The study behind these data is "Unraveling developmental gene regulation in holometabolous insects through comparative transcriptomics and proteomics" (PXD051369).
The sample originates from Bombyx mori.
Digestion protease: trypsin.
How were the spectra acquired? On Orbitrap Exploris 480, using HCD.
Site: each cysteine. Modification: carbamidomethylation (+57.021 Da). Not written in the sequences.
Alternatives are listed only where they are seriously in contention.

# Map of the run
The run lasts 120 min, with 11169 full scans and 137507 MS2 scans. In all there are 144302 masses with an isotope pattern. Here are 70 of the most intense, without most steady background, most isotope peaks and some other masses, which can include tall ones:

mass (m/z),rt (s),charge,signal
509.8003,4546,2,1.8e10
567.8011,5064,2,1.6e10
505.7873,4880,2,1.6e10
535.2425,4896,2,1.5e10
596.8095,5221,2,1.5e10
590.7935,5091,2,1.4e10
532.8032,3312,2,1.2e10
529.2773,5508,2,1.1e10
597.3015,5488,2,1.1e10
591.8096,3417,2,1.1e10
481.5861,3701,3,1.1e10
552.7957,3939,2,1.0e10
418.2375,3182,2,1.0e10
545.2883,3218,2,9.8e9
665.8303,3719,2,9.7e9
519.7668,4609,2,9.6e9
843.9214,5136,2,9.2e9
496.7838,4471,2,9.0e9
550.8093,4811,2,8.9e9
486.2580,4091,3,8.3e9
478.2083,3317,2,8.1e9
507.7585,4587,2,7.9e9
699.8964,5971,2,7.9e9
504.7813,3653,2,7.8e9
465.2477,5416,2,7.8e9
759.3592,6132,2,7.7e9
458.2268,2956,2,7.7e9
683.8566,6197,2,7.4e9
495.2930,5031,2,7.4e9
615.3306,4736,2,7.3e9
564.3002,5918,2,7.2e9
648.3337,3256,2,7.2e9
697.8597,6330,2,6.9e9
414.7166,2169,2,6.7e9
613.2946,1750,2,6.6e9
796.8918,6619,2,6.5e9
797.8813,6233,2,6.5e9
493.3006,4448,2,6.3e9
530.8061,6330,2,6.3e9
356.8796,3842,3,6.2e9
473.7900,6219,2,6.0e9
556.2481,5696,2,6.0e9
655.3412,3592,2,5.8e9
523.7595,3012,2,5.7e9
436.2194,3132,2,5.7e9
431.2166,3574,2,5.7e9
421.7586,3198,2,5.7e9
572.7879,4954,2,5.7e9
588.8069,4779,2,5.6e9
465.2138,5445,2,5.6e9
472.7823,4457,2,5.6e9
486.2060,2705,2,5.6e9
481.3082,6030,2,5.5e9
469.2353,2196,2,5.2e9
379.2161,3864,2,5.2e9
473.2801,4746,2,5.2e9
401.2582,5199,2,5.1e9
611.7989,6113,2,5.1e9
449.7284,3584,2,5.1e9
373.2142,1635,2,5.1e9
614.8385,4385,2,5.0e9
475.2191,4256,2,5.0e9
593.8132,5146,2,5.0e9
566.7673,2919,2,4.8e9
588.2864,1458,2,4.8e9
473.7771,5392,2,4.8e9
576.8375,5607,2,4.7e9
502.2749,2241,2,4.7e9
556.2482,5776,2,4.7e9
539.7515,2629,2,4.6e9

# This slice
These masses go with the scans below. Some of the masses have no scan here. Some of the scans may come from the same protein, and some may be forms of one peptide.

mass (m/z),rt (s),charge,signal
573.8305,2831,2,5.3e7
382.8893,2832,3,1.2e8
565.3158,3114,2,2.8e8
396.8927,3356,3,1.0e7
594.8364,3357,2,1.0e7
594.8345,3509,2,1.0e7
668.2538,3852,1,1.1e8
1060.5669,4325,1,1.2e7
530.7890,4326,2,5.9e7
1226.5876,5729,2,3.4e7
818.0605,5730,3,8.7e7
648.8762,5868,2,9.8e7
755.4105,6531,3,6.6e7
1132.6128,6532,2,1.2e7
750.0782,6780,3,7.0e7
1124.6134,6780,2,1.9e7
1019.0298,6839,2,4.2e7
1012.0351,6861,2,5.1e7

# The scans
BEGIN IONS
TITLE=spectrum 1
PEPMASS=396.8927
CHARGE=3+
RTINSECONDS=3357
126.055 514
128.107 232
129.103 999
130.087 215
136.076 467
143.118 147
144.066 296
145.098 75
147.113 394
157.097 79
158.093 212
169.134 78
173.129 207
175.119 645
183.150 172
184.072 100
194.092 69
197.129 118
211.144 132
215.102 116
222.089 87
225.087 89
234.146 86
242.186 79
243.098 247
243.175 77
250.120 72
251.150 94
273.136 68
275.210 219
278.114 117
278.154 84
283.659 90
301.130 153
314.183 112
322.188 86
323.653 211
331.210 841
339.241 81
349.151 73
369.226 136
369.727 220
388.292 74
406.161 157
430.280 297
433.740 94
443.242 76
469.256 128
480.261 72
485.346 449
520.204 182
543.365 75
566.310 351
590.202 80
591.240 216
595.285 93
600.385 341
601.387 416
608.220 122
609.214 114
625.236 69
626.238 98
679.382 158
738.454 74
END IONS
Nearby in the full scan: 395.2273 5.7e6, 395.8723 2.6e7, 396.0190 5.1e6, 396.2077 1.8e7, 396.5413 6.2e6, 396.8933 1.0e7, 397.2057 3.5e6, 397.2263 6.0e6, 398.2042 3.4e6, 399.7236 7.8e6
Likeliest peptide: (ac)-AEYNAIPLKK
Confidence: highly likely, 90%
Ions assigned: 129.10 y1-H2O; 130.09 y1-NH3; 136.08 imm Y; 147.11 y1; 215.10 a2; 225.09 b2-H2O; 243.10 b2; 243.18 y4++; 275.21 y2; 339.24 int. PLK; 349.15 int. YNA; 388.29 y3; 406.16 b3; 485.35 y4; 520.20 b4; 591.24 b5

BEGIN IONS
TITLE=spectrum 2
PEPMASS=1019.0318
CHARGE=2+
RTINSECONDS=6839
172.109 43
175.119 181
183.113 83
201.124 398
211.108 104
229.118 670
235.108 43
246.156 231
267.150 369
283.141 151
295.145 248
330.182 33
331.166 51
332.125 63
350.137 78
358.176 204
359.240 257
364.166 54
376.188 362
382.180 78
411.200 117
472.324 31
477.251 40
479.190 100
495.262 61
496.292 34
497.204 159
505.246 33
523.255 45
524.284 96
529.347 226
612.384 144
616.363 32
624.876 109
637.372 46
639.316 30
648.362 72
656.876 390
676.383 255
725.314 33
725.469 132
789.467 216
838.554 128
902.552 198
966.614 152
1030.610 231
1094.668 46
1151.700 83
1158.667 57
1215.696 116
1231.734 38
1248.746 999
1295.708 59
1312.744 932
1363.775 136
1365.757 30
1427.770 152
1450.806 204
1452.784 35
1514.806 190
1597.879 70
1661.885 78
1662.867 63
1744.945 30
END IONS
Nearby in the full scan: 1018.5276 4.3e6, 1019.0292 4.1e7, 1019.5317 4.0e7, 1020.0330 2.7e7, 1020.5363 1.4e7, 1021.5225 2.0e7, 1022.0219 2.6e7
Likeliest peptide: EVFFSDPGQQLIM(ox)GIIAR
Confidence: almost certain, 99%
Ions assigned: 175.12 y1; 201.12 a2; 211.11 b2-H2O; 229.12 b2; 235.11 int. FS; 246.16 y2; 267.15 int. FF-CO; 283.14 int. PGQ; 295.15 int. FF; 332.13 int. FSD-H2O; 350.14 int. FSD; 358.18 b3-H2O; 359.24 y3; 364.17 int. FFS-H2O; 376.19 b3; 382.18 int. FFS; 411.20 int. PGQQ; 472.32 y4; 495.26 a4; 497.20 int. FFSD; 505.25 b4-H2O; 523.26 b4; 524.28 int. PGQQL; 529.35 y5; 612.38 y6-CH4SO; 624.88 y12-CH4SO++; 637.37 int. PGQQLI; 648.36 y12-NH3++; 656.88 y12++; 676.38 y6; 725.31 b6; 725.47 y7-CH4SO; 789.47 y7; 838.55 y8-CH4SO; 902.55 y8; 966.61 y9-CH4SO; 1030.61 y9; 1094.67 y10-CH4SO; 1158.67 y10; 1215.70 y11; 1248.75 y12-CH4SO; 1295.71 y12-NH3; 1312.74 y12; 1363.78 y13-CH4SO; 1427.77 y13; 1450.81 y14-CH4SO; 1514.81 y14; 1597.88 y15-CH4SO; 1661.89 y15; 1744.95 y16-CH4SO

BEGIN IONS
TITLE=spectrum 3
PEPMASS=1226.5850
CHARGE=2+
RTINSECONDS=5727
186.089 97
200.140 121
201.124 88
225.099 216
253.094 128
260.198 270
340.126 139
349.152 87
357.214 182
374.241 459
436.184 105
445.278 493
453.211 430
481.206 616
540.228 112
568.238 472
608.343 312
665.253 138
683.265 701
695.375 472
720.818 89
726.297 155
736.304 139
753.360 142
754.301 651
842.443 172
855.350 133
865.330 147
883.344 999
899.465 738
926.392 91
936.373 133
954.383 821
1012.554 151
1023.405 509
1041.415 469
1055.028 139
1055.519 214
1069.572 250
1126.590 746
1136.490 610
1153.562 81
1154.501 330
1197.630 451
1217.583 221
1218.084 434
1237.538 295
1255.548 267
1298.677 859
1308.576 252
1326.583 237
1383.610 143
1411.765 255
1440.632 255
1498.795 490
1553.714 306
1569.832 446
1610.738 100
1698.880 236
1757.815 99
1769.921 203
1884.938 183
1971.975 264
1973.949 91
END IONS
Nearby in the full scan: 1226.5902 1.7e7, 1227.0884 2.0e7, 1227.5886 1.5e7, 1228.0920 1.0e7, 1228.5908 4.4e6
Likeliest peptide: DLDHSDAEASITAGGIGFSYANIK
Confidence: almost certain, 99%
Ions assigned: 186.09 int. AN; 201.12 a2; 225.10 int. HS; 253.09 int. DH; 260.20 y2; 340.13 int. DHS; 349.15 int. YAN; 357.21 y3-NH3; 374.24 y3; 436.18 int. SYAN; 445.28 y4; 453.21 a4; 481.21 b4; 568.24 b5; 608.34 y5; 665.25 b6-H2O; 683.27 b6; 695.38 y6; 720.82 b15++; 754.30 b7; 842.44 y7; 855.35 a8; 865.33 b8-H2O; 883.34 b8; 899.47 y8; 926.39 a9; 936.37 b9-H2O; 954.38 b9; 1012.55 y9; 1023.41 b10-H2O; 1041.42 b10; 1055.03 y21++; 1069.57 y10; 1126.59 y11; 1136.49 b11-H2O; 1154.50 b11; 1197.63 y12; 1217.58 precursor-H2O++; 1218.08 precursor-NH3++; 1237.54 b12-H2O; 1255.55 b12; 1298.68 y13; 1308.58 b13-H2O; 1326.58 b13; 1383.61 b14; 1411.77 y14; 1440.63 b15; 1498.80 y15; 1553.71 b16; 1569.83 y16; 1610.74 b17; 1698.88 y17; 1757.82 b18; 1769.92 y18; 1884.94 y19; 1971.98 y20

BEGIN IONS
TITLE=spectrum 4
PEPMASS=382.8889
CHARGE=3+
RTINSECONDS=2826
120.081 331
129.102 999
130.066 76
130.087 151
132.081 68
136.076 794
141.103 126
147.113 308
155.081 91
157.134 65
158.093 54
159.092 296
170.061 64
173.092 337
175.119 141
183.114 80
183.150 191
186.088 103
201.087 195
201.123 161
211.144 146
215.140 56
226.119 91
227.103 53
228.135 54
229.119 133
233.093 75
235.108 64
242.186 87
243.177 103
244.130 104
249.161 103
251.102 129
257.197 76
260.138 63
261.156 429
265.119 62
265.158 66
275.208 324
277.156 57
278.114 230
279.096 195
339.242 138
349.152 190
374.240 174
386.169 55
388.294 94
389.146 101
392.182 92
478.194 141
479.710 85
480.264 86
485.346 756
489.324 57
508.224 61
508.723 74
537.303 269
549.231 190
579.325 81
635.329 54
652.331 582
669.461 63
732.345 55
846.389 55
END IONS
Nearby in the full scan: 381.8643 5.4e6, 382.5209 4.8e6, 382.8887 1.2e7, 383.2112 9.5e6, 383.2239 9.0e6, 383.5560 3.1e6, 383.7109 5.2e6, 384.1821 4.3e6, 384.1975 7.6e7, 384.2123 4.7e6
Compared with scan 1, this peptide measures about 42.01 Da lighter. The peaks in common include that scan's y1, y2, y3, y4 and y4++. Shifted by that mass: scan 1's b2 to 201.09, b4 to 478.19, b5 to 549.23.
Likeliest peptide: AEYNAIPLKK
Confidence: almost certain, 99%
Ions assigned: 129.10 y1-H2O; 130.09 y1-NH3; 136.08 imm Y; 147.11 y1; 173.09 a2; 201.09 b2; 243.18 y4++; 257.20 y2-H2O; 275.21 y2; 339.24 int. PLK; 349.15 int. YNA; 388.29 y3; 478.19 b4; 485.35 y4; 549.23 b5; 669.46 y6

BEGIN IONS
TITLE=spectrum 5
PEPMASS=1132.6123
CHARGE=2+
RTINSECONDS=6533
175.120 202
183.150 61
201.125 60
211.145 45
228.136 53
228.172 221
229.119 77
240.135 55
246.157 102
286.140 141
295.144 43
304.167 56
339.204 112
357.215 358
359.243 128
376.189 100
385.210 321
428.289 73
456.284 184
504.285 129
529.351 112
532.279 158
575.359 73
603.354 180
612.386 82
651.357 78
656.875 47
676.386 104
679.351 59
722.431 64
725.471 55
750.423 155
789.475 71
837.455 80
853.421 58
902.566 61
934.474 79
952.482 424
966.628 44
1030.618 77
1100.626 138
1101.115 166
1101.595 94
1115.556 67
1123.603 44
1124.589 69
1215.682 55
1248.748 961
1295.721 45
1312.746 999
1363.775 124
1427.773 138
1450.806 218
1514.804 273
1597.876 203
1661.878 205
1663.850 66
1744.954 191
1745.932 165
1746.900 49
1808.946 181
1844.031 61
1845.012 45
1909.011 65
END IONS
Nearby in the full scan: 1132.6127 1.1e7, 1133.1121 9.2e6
Compared with scan 2, the neutral mass is about 227.16 Da heavier. Shared peaks include scan 2's y6, y7, y9, y12, y12++, y13, y14 and y15. Moved by the same mass: that scan's b2 to 456.28 (b4 here), b3 to 603.35 (b5 here), b4 to 750.42 (b6 here), b6 to 952.48 (b8 here).
Likeliest peptide: VKEVFFSDPGQQLIM(ox)GIIAR
Confidence: almost certain, 99%
Ions assigned: 175.12 y1; 201.13 int. EV-CO; 211.15 b2-NH3; 228.17 b2; 229.12 int. EV; 246.16 y2; 295.14 int. FF; 339.20 b3-H2O; 357.22 b3; 359.24 y3; 376.19 int. EVF; 428.29 a4; 456.28 b4; 504.29 int. KEVF; 529.35 y5; 575.36 a5; 603.35 b5; 612.39 y6-CH4SO; 656.88 y12++; 676.39 y6; 722.43 a6; 725.47 y7-CH4SO; 750.42 b6; 789.48 y7; 837.46 b7; 934.47 b8-H2O; 952.48 b8; 1030.62 y9; 1123.60 precursor-H2O++; 1248.75 y12-CH4SO; 1295.72 y12-NH3; 1312.75 y12; 1363.78 y13-CH4SO; 1427.77 y13; 1450.81 y14-CH4SO; 1514.80 y14; 1597.88 y15-CH4SO; 1661.88 y15; 1744.95 y16-CH4SO; 1808.95 y16

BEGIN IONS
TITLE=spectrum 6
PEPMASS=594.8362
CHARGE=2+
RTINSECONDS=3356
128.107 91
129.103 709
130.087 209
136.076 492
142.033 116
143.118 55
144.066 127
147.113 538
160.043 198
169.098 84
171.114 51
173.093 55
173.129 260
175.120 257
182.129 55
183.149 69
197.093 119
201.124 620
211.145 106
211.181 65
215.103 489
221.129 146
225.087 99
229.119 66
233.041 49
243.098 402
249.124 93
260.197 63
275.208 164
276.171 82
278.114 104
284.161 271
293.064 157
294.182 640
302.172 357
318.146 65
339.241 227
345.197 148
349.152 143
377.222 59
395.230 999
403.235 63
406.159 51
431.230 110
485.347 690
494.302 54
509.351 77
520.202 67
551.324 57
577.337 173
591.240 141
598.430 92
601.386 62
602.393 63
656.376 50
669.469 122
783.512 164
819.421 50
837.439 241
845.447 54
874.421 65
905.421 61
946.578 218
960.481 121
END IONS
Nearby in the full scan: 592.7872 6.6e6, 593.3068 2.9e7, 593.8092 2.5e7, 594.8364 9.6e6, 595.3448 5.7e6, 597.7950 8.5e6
Same neutral mass as scan 1, at another charge and at about the same time. The peaks in common include scan 1's b2, b3, b4, b5, y1, y2 and y4.
Likeliest peptide: (ac)-AEYNAIPLKK
Confidence: highly likely, 85%
Ions assigned: 129.10 y1-H2O; 130.09 y1-NH3; 136.08 imm Y; 147.11 y1; 215.10 a2; 225.09 b2-H2O; 243.10 b2; 275.21 y2; 339.24 int. PLK; 349.15 int. YNA; 406.16 b3; 485.35 y4; 520.20 b4; 591.24 b5; 598.43 y5; 669.47 y6; 783.51 y7; 946.58 y8

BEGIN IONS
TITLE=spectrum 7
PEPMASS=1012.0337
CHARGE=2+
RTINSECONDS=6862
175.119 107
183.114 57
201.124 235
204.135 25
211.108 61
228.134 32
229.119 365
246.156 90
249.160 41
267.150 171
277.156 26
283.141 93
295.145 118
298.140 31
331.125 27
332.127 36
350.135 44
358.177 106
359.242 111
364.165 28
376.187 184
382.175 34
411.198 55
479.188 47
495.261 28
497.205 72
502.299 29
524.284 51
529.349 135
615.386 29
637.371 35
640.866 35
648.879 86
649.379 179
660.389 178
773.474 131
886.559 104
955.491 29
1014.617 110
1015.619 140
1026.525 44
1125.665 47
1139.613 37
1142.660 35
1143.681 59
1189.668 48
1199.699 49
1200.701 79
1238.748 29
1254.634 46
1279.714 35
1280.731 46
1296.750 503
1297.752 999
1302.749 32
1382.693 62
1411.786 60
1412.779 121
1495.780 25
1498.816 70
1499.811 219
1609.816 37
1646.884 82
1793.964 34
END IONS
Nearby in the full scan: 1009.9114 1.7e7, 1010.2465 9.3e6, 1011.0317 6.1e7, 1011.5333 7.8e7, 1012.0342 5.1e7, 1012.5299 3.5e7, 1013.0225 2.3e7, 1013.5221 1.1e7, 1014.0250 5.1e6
Likeliest peptide: EVFFSDPGQQLIMGIIAR as its M+2 isotope
Confidence: almost certain, 99%
Ions assigned: 175.12 y1; 201.12 a2; 211.11 b2-H2O; 229.12 b2; 246.16 y2; 267.15 int. FF-CO; 283.14 int. PGQ; 295.15 int. FF; 332.13 int. FSD-H2O; 350.14 int. FSD; 358.18 b3-H2O; 359.24 y3; 364.17 int. FFS-H2O; 376.19 b3; 382.18 int. FFS; 411.20 int. PGQQ; 497.21 int. FFSD; 524.28 int. PGQQL; 529.35 y5; 637.37 int. PGQQLI; 648.88 y12++; 649.38 y12++ M+1; 660.39 y6; 773.47 y7; 886.56 y8; 1014.62 y9; 1015.62 y9 M+1; 1199.70 y11; 1200.70 y11 M+1; 1279.71 y12-NH3; 1296.75 y12; 1297.75 y12 M+1; 1411.79 y13; 1412.78 y13 M+1; 1498.82 y14; 1499.81 y14 M+1

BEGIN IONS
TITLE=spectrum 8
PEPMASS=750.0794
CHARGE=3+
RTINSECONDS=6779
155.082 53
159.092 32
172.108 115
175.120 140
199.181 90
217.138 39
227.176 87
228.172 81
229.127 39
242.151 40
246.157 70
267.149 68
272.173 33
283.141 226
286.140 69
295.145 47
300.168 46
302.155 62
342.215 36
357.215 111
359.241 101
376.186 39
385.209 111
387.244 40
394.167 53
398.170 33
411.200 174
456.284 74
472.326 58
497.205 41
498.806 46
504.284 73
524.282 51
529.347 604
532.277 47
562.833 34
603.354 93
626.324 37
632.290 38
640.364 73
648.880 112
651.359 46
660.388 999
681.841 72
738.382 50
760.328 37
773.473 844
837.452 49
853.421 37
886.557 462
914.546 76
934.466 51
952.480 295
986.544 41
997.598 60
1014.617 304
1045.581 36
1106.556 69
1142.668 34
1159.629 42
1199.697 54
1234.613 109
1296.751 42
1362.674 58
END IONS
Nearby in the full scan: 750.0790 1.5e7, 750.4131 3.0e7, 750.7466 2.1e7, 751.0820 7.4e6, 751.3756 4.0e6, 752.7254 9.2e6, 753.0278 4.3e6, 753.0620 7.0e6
Compared with scan 5, the neutral mass is about 15.99 Da lighter. Shared peaks include that scan's b4, b5, b7, b8, y1, y2, y3 and y5. Moved by the same mass, divided by the ion's charge: scan 5's y6 to 660.39, y7 to 773.47, y9 to 1014.62, y12 to 1296.75, y12++ to 648.88.
Likeliest peptide: VKEVFFSDPGQQLIMGIIAR
Confidence: almost certain, 99%
Ions assigned: 155.08 int. PG; 175.12 y1; 199.18 int. LI-CO; 227.18 int. LI; 228.17 b2; 229.13 y2-NH3; 242.15 int. QL; 246.16 y2; 267.15 int. FF-CO; 283.14 int. PGQ; 295.15 int. FF; 302.16 int. IMG; 342.22 y3-NH3; 357.22 b3; 359.24 y3; 376.19 int. EVF; 387.24 y7++; 398.17 int. DPGQ; 411.20 int. PGQQ; 456.28 b4; 472.33 y4; 497.21 int. FFSD; 504.28 int. KEVF; 524.28 int. PGQQL; 529.35 y5; 603.35 b5; 640.36 y12-NH3++; 648.88 y12++; 660.39 y6; 681.84 b12++; 738.38 b13++; 773.47 y7; 837.45 b7; 886.56 y8; 934.47 b8-H2O; 952.48 b8; 997.60 y9-NH3; 1014.62 y9; 1106.56 b10; 1142.67 y10; 1199.70 y11; 1234.61 b11; 1296.75 y12; 1362.67 b12

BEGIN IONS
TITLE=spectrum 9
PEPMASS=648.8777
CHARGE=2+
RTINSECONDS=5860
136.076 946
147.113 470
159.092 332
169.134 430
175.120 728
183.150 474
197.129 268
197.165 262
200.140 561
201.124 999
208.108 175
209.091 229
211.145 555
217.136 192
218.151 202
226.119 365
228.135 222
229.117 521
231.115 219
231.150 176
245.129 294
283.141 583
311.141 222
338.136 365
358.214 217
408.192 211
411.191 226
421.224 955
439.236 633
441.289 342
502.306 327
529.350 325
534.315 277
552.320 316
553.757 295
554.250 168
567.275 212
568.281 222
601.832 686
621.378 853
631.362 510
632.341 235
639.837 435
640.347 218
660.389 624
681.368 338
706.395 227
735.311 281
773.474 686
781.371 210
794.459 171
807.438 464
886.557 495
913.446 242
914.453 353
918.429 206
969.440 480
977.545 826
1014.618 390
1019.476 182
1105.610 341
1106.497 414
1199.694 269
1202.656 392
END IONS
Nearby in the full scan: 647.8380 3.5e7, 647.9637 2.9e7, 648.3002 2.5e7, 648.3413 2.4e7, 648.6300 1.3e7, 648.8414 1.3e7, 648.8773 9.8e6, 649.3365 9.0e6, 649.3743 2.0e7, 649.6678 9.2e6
Relative to scan 8, this peptide measures about 951.48 Da lighter. Shared peaks include scan 8's y1, y5, y6, y7, y8, y9 and y11. Moved by the same mass: that scan's b11 to 283.14 (b3 here).
Likeliest peptide: PGQQLIMGIIAR
Confidence: almost certain, 99%
Ions assigned: 175.12 y1; 283.14 b3; 529.35 y5; 660.39 y6; 773.47 y7; 886.56 y8; 1014.62 y9; 1105.61 b11-NH3; 1199.69 y11

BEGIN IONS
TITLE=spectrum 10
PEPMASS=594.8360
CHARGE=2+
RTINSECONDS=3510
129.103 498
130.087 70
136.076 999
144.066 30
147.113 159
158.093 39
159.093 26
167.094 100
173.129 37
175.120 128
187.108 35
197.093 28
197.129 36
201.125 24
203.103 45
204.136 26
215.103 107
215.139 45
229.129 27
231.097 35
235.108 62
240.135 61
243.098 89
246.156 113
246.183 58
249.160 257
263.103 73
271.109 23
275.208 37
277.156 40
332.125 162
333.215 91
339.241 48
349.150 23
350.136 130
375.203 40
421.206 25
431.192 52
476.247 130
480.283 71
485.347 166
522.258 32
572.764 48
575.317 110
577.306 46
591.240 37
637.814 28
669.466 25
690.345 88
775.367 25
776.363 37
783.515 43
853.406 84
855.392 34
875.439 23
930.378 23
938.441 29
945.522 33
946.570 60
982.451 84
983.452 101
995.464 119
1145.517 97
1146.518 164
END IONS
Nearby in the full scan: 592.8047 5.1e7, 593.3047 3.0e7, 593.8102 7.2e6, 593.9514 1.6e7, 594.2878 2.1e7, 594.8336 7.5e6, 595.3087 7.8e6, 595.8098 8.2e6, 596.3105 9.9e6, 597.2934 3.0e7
Same precursor as scan 6, but 3 min later. Shared peaks include that scan's b2, b5, y1, y2, y4, y6, y7 and y8.
Likeliest peptide: (ac)-AEYNAIPLKK
Confidence: highly likely, 85%
Ions assigned: 129.10 y1-H2O; 130.09 y1-NH3; 136.08 imm Y; 147.11 y1; 215.10 a2; 243.10 b2; 275.21 y2; 339.24 int. PLK; 349.15 int. YNA; 485.35 y4; 591.24 b5; 669.47 y6; 783.52 y7; 946.57 y8

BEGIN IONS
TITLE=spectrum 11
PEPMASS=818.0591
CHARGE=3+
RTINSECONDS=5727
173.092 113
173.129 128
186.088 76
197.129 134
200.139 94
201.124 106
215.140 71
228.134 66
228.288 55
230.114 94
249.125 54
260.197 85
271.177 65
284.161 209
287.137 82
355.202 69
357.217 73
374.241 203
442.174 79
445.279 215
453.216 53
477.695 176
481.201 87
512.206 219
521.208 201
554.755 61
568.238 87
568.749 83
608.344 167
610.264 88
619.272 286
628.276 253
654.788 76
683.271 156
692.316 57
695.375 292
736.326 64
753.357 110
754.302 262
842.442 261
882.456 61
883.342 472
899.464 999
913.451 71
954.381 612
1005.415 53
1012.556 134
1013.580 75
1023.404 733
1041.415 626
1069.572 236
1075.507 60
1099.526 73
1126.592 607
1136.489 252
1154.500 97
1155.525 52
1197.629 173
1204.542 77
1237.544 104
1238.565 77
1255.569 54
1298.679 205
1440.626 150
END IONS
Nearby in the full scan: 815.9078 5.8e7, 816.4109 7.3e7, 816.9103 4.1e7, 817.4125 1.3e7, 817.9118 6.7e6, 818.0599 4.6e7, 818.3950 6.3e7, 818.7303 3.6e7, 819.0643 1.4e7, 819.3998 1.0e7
Same neutral mass as scan 3, at another charge and at about the same time. The peaks in common include scan 3's y6, y7, y8, y9, y10, y11, y12 and y13.
Likeliest peptide: DLDHSDAEASITAGGIGFSYANIK
Confidence: almost certain, 99%
Ions assigned: 173.09 int. TA; 186.09 int. AN; 197.13 int. IT-H2O; 200.14 int. NI-CO; 201.12 a2; 215.14 int. IT; 228.13 int. NI; 230.11 int. TAG; 260.20 y2; 287.14 int. TAGG; 357.22 y3-NH3; 374.24 y3; 442.17 b8++; 445.28 y4; 477.70 b9++; 481.20 b4; 512.21 b10-H2O++; 521.21 b10++; 568.24 b5; 568.75 b11-H2O++; 608.34 y5; 619.27 b12-H2O++; 628.28 b12++; 654.79 b13-H2O++; 683.27 b6; 695.38 y6; 754.30 b7; 842.44 y7; 883.34 b8; 899.46 y8; 954.38 b9; 1012.56 y9; 1023.40 b10-H2O; 1041.42 b10; 1069.57 y10; 1126.59 y11; 1136.49 b11-H2O; 1154.50 b11; 1197.63 y12; 1237.54 b12-H2O; 1298.68 y13; 1440.63 b15

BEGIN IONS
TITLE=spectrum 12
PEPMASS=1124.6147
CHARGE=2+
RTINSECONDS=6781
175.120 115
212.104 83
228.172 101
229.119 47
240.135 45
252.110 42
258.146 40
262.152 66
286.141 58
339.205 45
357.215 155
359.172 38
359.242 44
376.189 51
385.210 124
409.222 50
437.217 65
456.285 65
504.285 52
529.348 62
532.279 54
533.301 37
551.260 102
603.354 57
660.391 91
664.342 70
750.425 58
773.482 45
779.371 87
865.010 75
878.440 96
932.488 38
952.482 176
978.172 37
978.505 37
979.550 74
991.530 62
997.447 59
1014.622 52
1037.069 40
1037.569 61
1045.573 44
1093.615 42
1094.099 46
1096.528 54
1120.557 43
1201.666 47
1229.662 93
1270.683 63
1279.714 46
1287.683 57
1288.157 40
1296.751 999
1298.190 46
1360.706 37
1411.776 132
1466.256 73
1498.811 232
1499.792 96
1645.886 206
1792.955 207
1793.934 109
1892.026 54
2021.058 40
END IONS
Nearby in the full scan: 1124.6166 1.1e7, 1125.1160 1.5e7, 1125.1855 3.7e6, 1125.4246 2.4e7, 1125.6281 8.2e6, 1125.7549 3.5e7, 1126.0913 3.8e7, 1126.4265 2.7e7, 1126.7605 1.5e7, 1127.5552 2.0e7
The same neutral mass as scan 8, at another charge and at about the same time. Recurring here: that scan's b8, y1, y3, y5, y6, y7, y9 and y12.
Likeliest peptide: VKEVFFSDPGQQLIMGIIAR
Confidence: almost certain, 99%
Ions assigned: 175.12 y1; 228.17 b2; 229.12 int. EV; 240.14 int. KE-H2O; 258.15 int. KE; 339.21 b3-H2O; 357.22 b3; 359.24 y3; 376.19 int. EVF; 456.29 b4; 504.29 int. KEVF; 529.35 y5; 603.35 b5; 660.39 y6; 750.43 b6; 773.48 y7; 952.48 b8; 1014.62 y9; 1037.57 b19++; 1279.71 y12-NH3; 1296.75 y12; 1411.78 y13; 1498.81 y14; 1645.89 y15; 1792.96 y16; 1892.03 y17; 2021.06 y18

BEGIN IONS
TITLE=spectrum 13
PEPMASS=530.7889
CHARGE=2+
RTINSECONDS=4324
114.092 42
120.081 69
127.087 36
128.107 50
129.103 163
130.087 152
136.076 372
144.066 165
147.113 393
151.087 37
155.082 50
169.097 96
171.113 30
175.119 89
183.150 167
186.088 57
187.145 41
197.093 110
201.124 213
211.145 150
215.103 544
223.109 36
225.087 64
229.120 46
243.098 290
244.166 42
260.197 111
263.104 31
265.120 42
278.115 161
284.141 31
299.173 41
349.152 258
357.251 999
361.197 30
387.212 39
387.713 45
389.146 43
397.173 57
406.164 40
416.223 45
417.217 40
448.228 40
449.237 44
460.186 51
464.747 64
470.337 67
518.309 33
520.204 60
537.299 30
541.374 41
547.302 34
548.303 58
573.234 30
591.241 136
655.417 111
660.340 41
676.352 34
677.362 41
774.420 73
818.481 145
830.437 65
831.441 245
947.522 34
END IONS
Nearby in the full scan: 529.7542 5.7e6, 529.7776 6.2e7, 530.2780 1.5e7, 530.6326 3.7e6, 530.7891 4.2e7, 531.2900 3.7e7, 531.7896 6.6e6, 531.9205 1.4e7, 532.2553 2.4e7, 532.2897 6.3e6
Compared with scan 1, this peptide measures about 128.09 Da lighter. Recurring here: that scan's b2, b3, b4, b5 and y1. Moved by the same mass: scan 1's y3 to 260.20 (y2 here), y4 to 357.25 (y3 here).
Likeliest peptide: (ac)-AEYNAIPLK
Confidence: highly likely, 90%
Ions assigned: 129.10 y1-H2O; 130.09 y1-NH3; 136.08 imm Y; 147.11 y1; 183.15 int. IP-CO; 186.09 int. NA; 211.15 int. IP; 215.10 a2; 225.09 b2-H2O; 243.10 b2; 260.20 y2; 278.12 int. YN; 299.17 int. NAI; 349.15 int. YNA; 357.25 y3; 406.16 b3; 470.34 y4; 520.20 b4; 541.37 y5; 573.23 b5-H2O; 591.24 b5; 655.42 y6; 818.48 y7; 947.52 y8

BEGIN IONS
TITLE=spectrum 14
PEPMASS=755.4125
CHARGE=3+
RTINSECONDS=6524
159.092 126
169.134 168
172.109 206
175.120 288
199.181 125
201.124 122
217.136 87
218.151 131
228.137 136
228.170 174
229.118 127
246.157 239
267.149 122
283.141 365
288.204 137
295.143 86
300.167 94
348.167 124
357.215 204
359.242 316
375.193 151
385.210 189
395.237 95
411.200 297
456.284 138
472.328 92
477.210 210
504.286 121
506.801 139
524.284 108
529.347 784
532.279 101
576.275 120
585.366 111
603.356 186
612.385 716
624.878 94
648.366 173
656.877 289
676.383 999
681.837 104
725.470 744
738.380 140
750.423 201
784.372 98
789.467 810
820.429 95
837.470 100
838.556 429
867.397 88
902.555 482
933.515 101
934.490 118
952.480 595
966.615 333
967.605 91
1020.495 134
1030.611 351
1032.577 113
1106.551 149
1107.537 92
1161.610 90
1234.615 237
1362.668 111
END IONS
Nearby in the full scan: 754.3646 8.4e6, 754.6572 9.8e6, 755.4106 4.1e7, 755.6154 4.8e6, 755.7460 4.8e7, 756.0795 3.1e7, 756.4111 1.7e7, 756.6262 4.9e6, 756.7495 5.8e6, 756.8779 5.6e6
Same neutral mass as scan 5, in a different charge state and at about the same time. Recurring here: that scan's y1, y2, y3, y5, y6, y7, y9 and y12++.
Likeliest peptide: VKEVFFSDPGQQLIM(ox)GIIAR
Confidence: almost certain, 99%
Ions assigned: 175.12 y1; 201.12 int. EV-CO; 228.17 b2; 229.12 int. EV; 246.16 y2; 267.15 int. FF-CO; 283.14 int. PGQ; 295.14 int. FF; 357.22 b3; 359.24 y3; 395.24 y7++; 411.20 int. PGQQ; 456.28 b4; 472.33 y4; 504.29 int. KEVF; 524.28 int. PGQQL; 529.35 y5; 603.36 b5; 612.39 y6-CH4SO; 624.88 y12-CH4SO++; 648.37 y12-NH3++; 656.88 y12++; 676.38 y6; 681.84 b12++; 725.47 y7-CH4SO; 738.38 b13++; 750.42 b6; 789.47 y7; 820.43 b7-NH3; 838.56 y8-CH4SO; 902.56 y8; 952.48 b8; 966.62 y9-CH4SO; 1030.61 y9; 1106.55 b10; 1234.62 b11; 1362.67 b12

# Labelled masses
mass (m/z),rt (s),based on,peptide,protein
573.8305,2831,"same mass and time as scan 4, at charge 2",AEYNAIPLKK,Salivary secreted peptide (C1PIJ1)
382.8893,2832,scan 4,AEYNAIPLKK,Salivary secreted peptide (C1PIJ1)
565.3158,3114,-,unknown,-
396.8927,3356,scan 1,(ac)-AEYNAIPLKK,Salivary secreted peptide (C1PIJ1)
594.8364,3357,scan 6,(ac)-AEYNAIPLKK,Salivary secreted peptide (C1PIJ1)
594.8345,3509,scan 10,(ac)-AEYNAIPLKK,Salivary secreted peptide (C1PIJ1)
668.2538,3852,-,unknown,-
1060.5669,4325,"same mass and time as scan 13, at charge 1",(ac)-AEYNAIPLK,Salivary secreted peptide (C1PIJ1)
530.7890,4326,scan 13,(ac)-AEYNAIPLK,Salivary secreted peptide (C1PIJ1)
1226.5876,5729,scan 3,DLDHSDAEASITAGGIGFSYANIK,Salivary secreted peptide (C1PIJ1)
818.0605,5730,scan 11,DLDHSDAEASITAGGIGFSYANIK,Salivary secreted peptide (C1PIJ1)
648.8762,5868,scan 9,PGQQLIMGIIAR,Salivary secreted peptide (C1PIJ1)
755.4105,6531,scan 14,VKEVFFSDPGQQLIM(ox)GIIAR,Salivary secreted peptide (C1PIJ1)
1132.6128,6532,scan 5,VKEVFFSDPGQQLIM(ox)GIIAR,Salivary secreted peptide (C1PIJ1)
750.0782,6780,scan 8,VKEVFFSDPGQQLIMGIIAR,Salivary secreted peptide (C1PIJ1)
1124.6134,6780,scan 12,VKEVFFSDPGQQLIMGIIAR,Salivary secreted peptide (C1PIJ1)
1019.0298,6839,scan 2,EVFFSDPGQQLIM(ox)GIIAR,Salivary secreted peptide (C1PIJ1)
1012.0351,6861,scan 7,EVFFSDPGQQLIMGIIAR as its M+2 isotope,Salivary secreted peptide (C1PIJ1)

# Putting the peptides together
- Scans 1, 2, 3, 4, 5, 6, 7, 8, 9, 10, 11, 12, 13 and 14: 6 peptides of Salivary secreted peptide (100500745, C1PIJ1). These scans cover residues 39-48 and 50-93 of its 110 residues.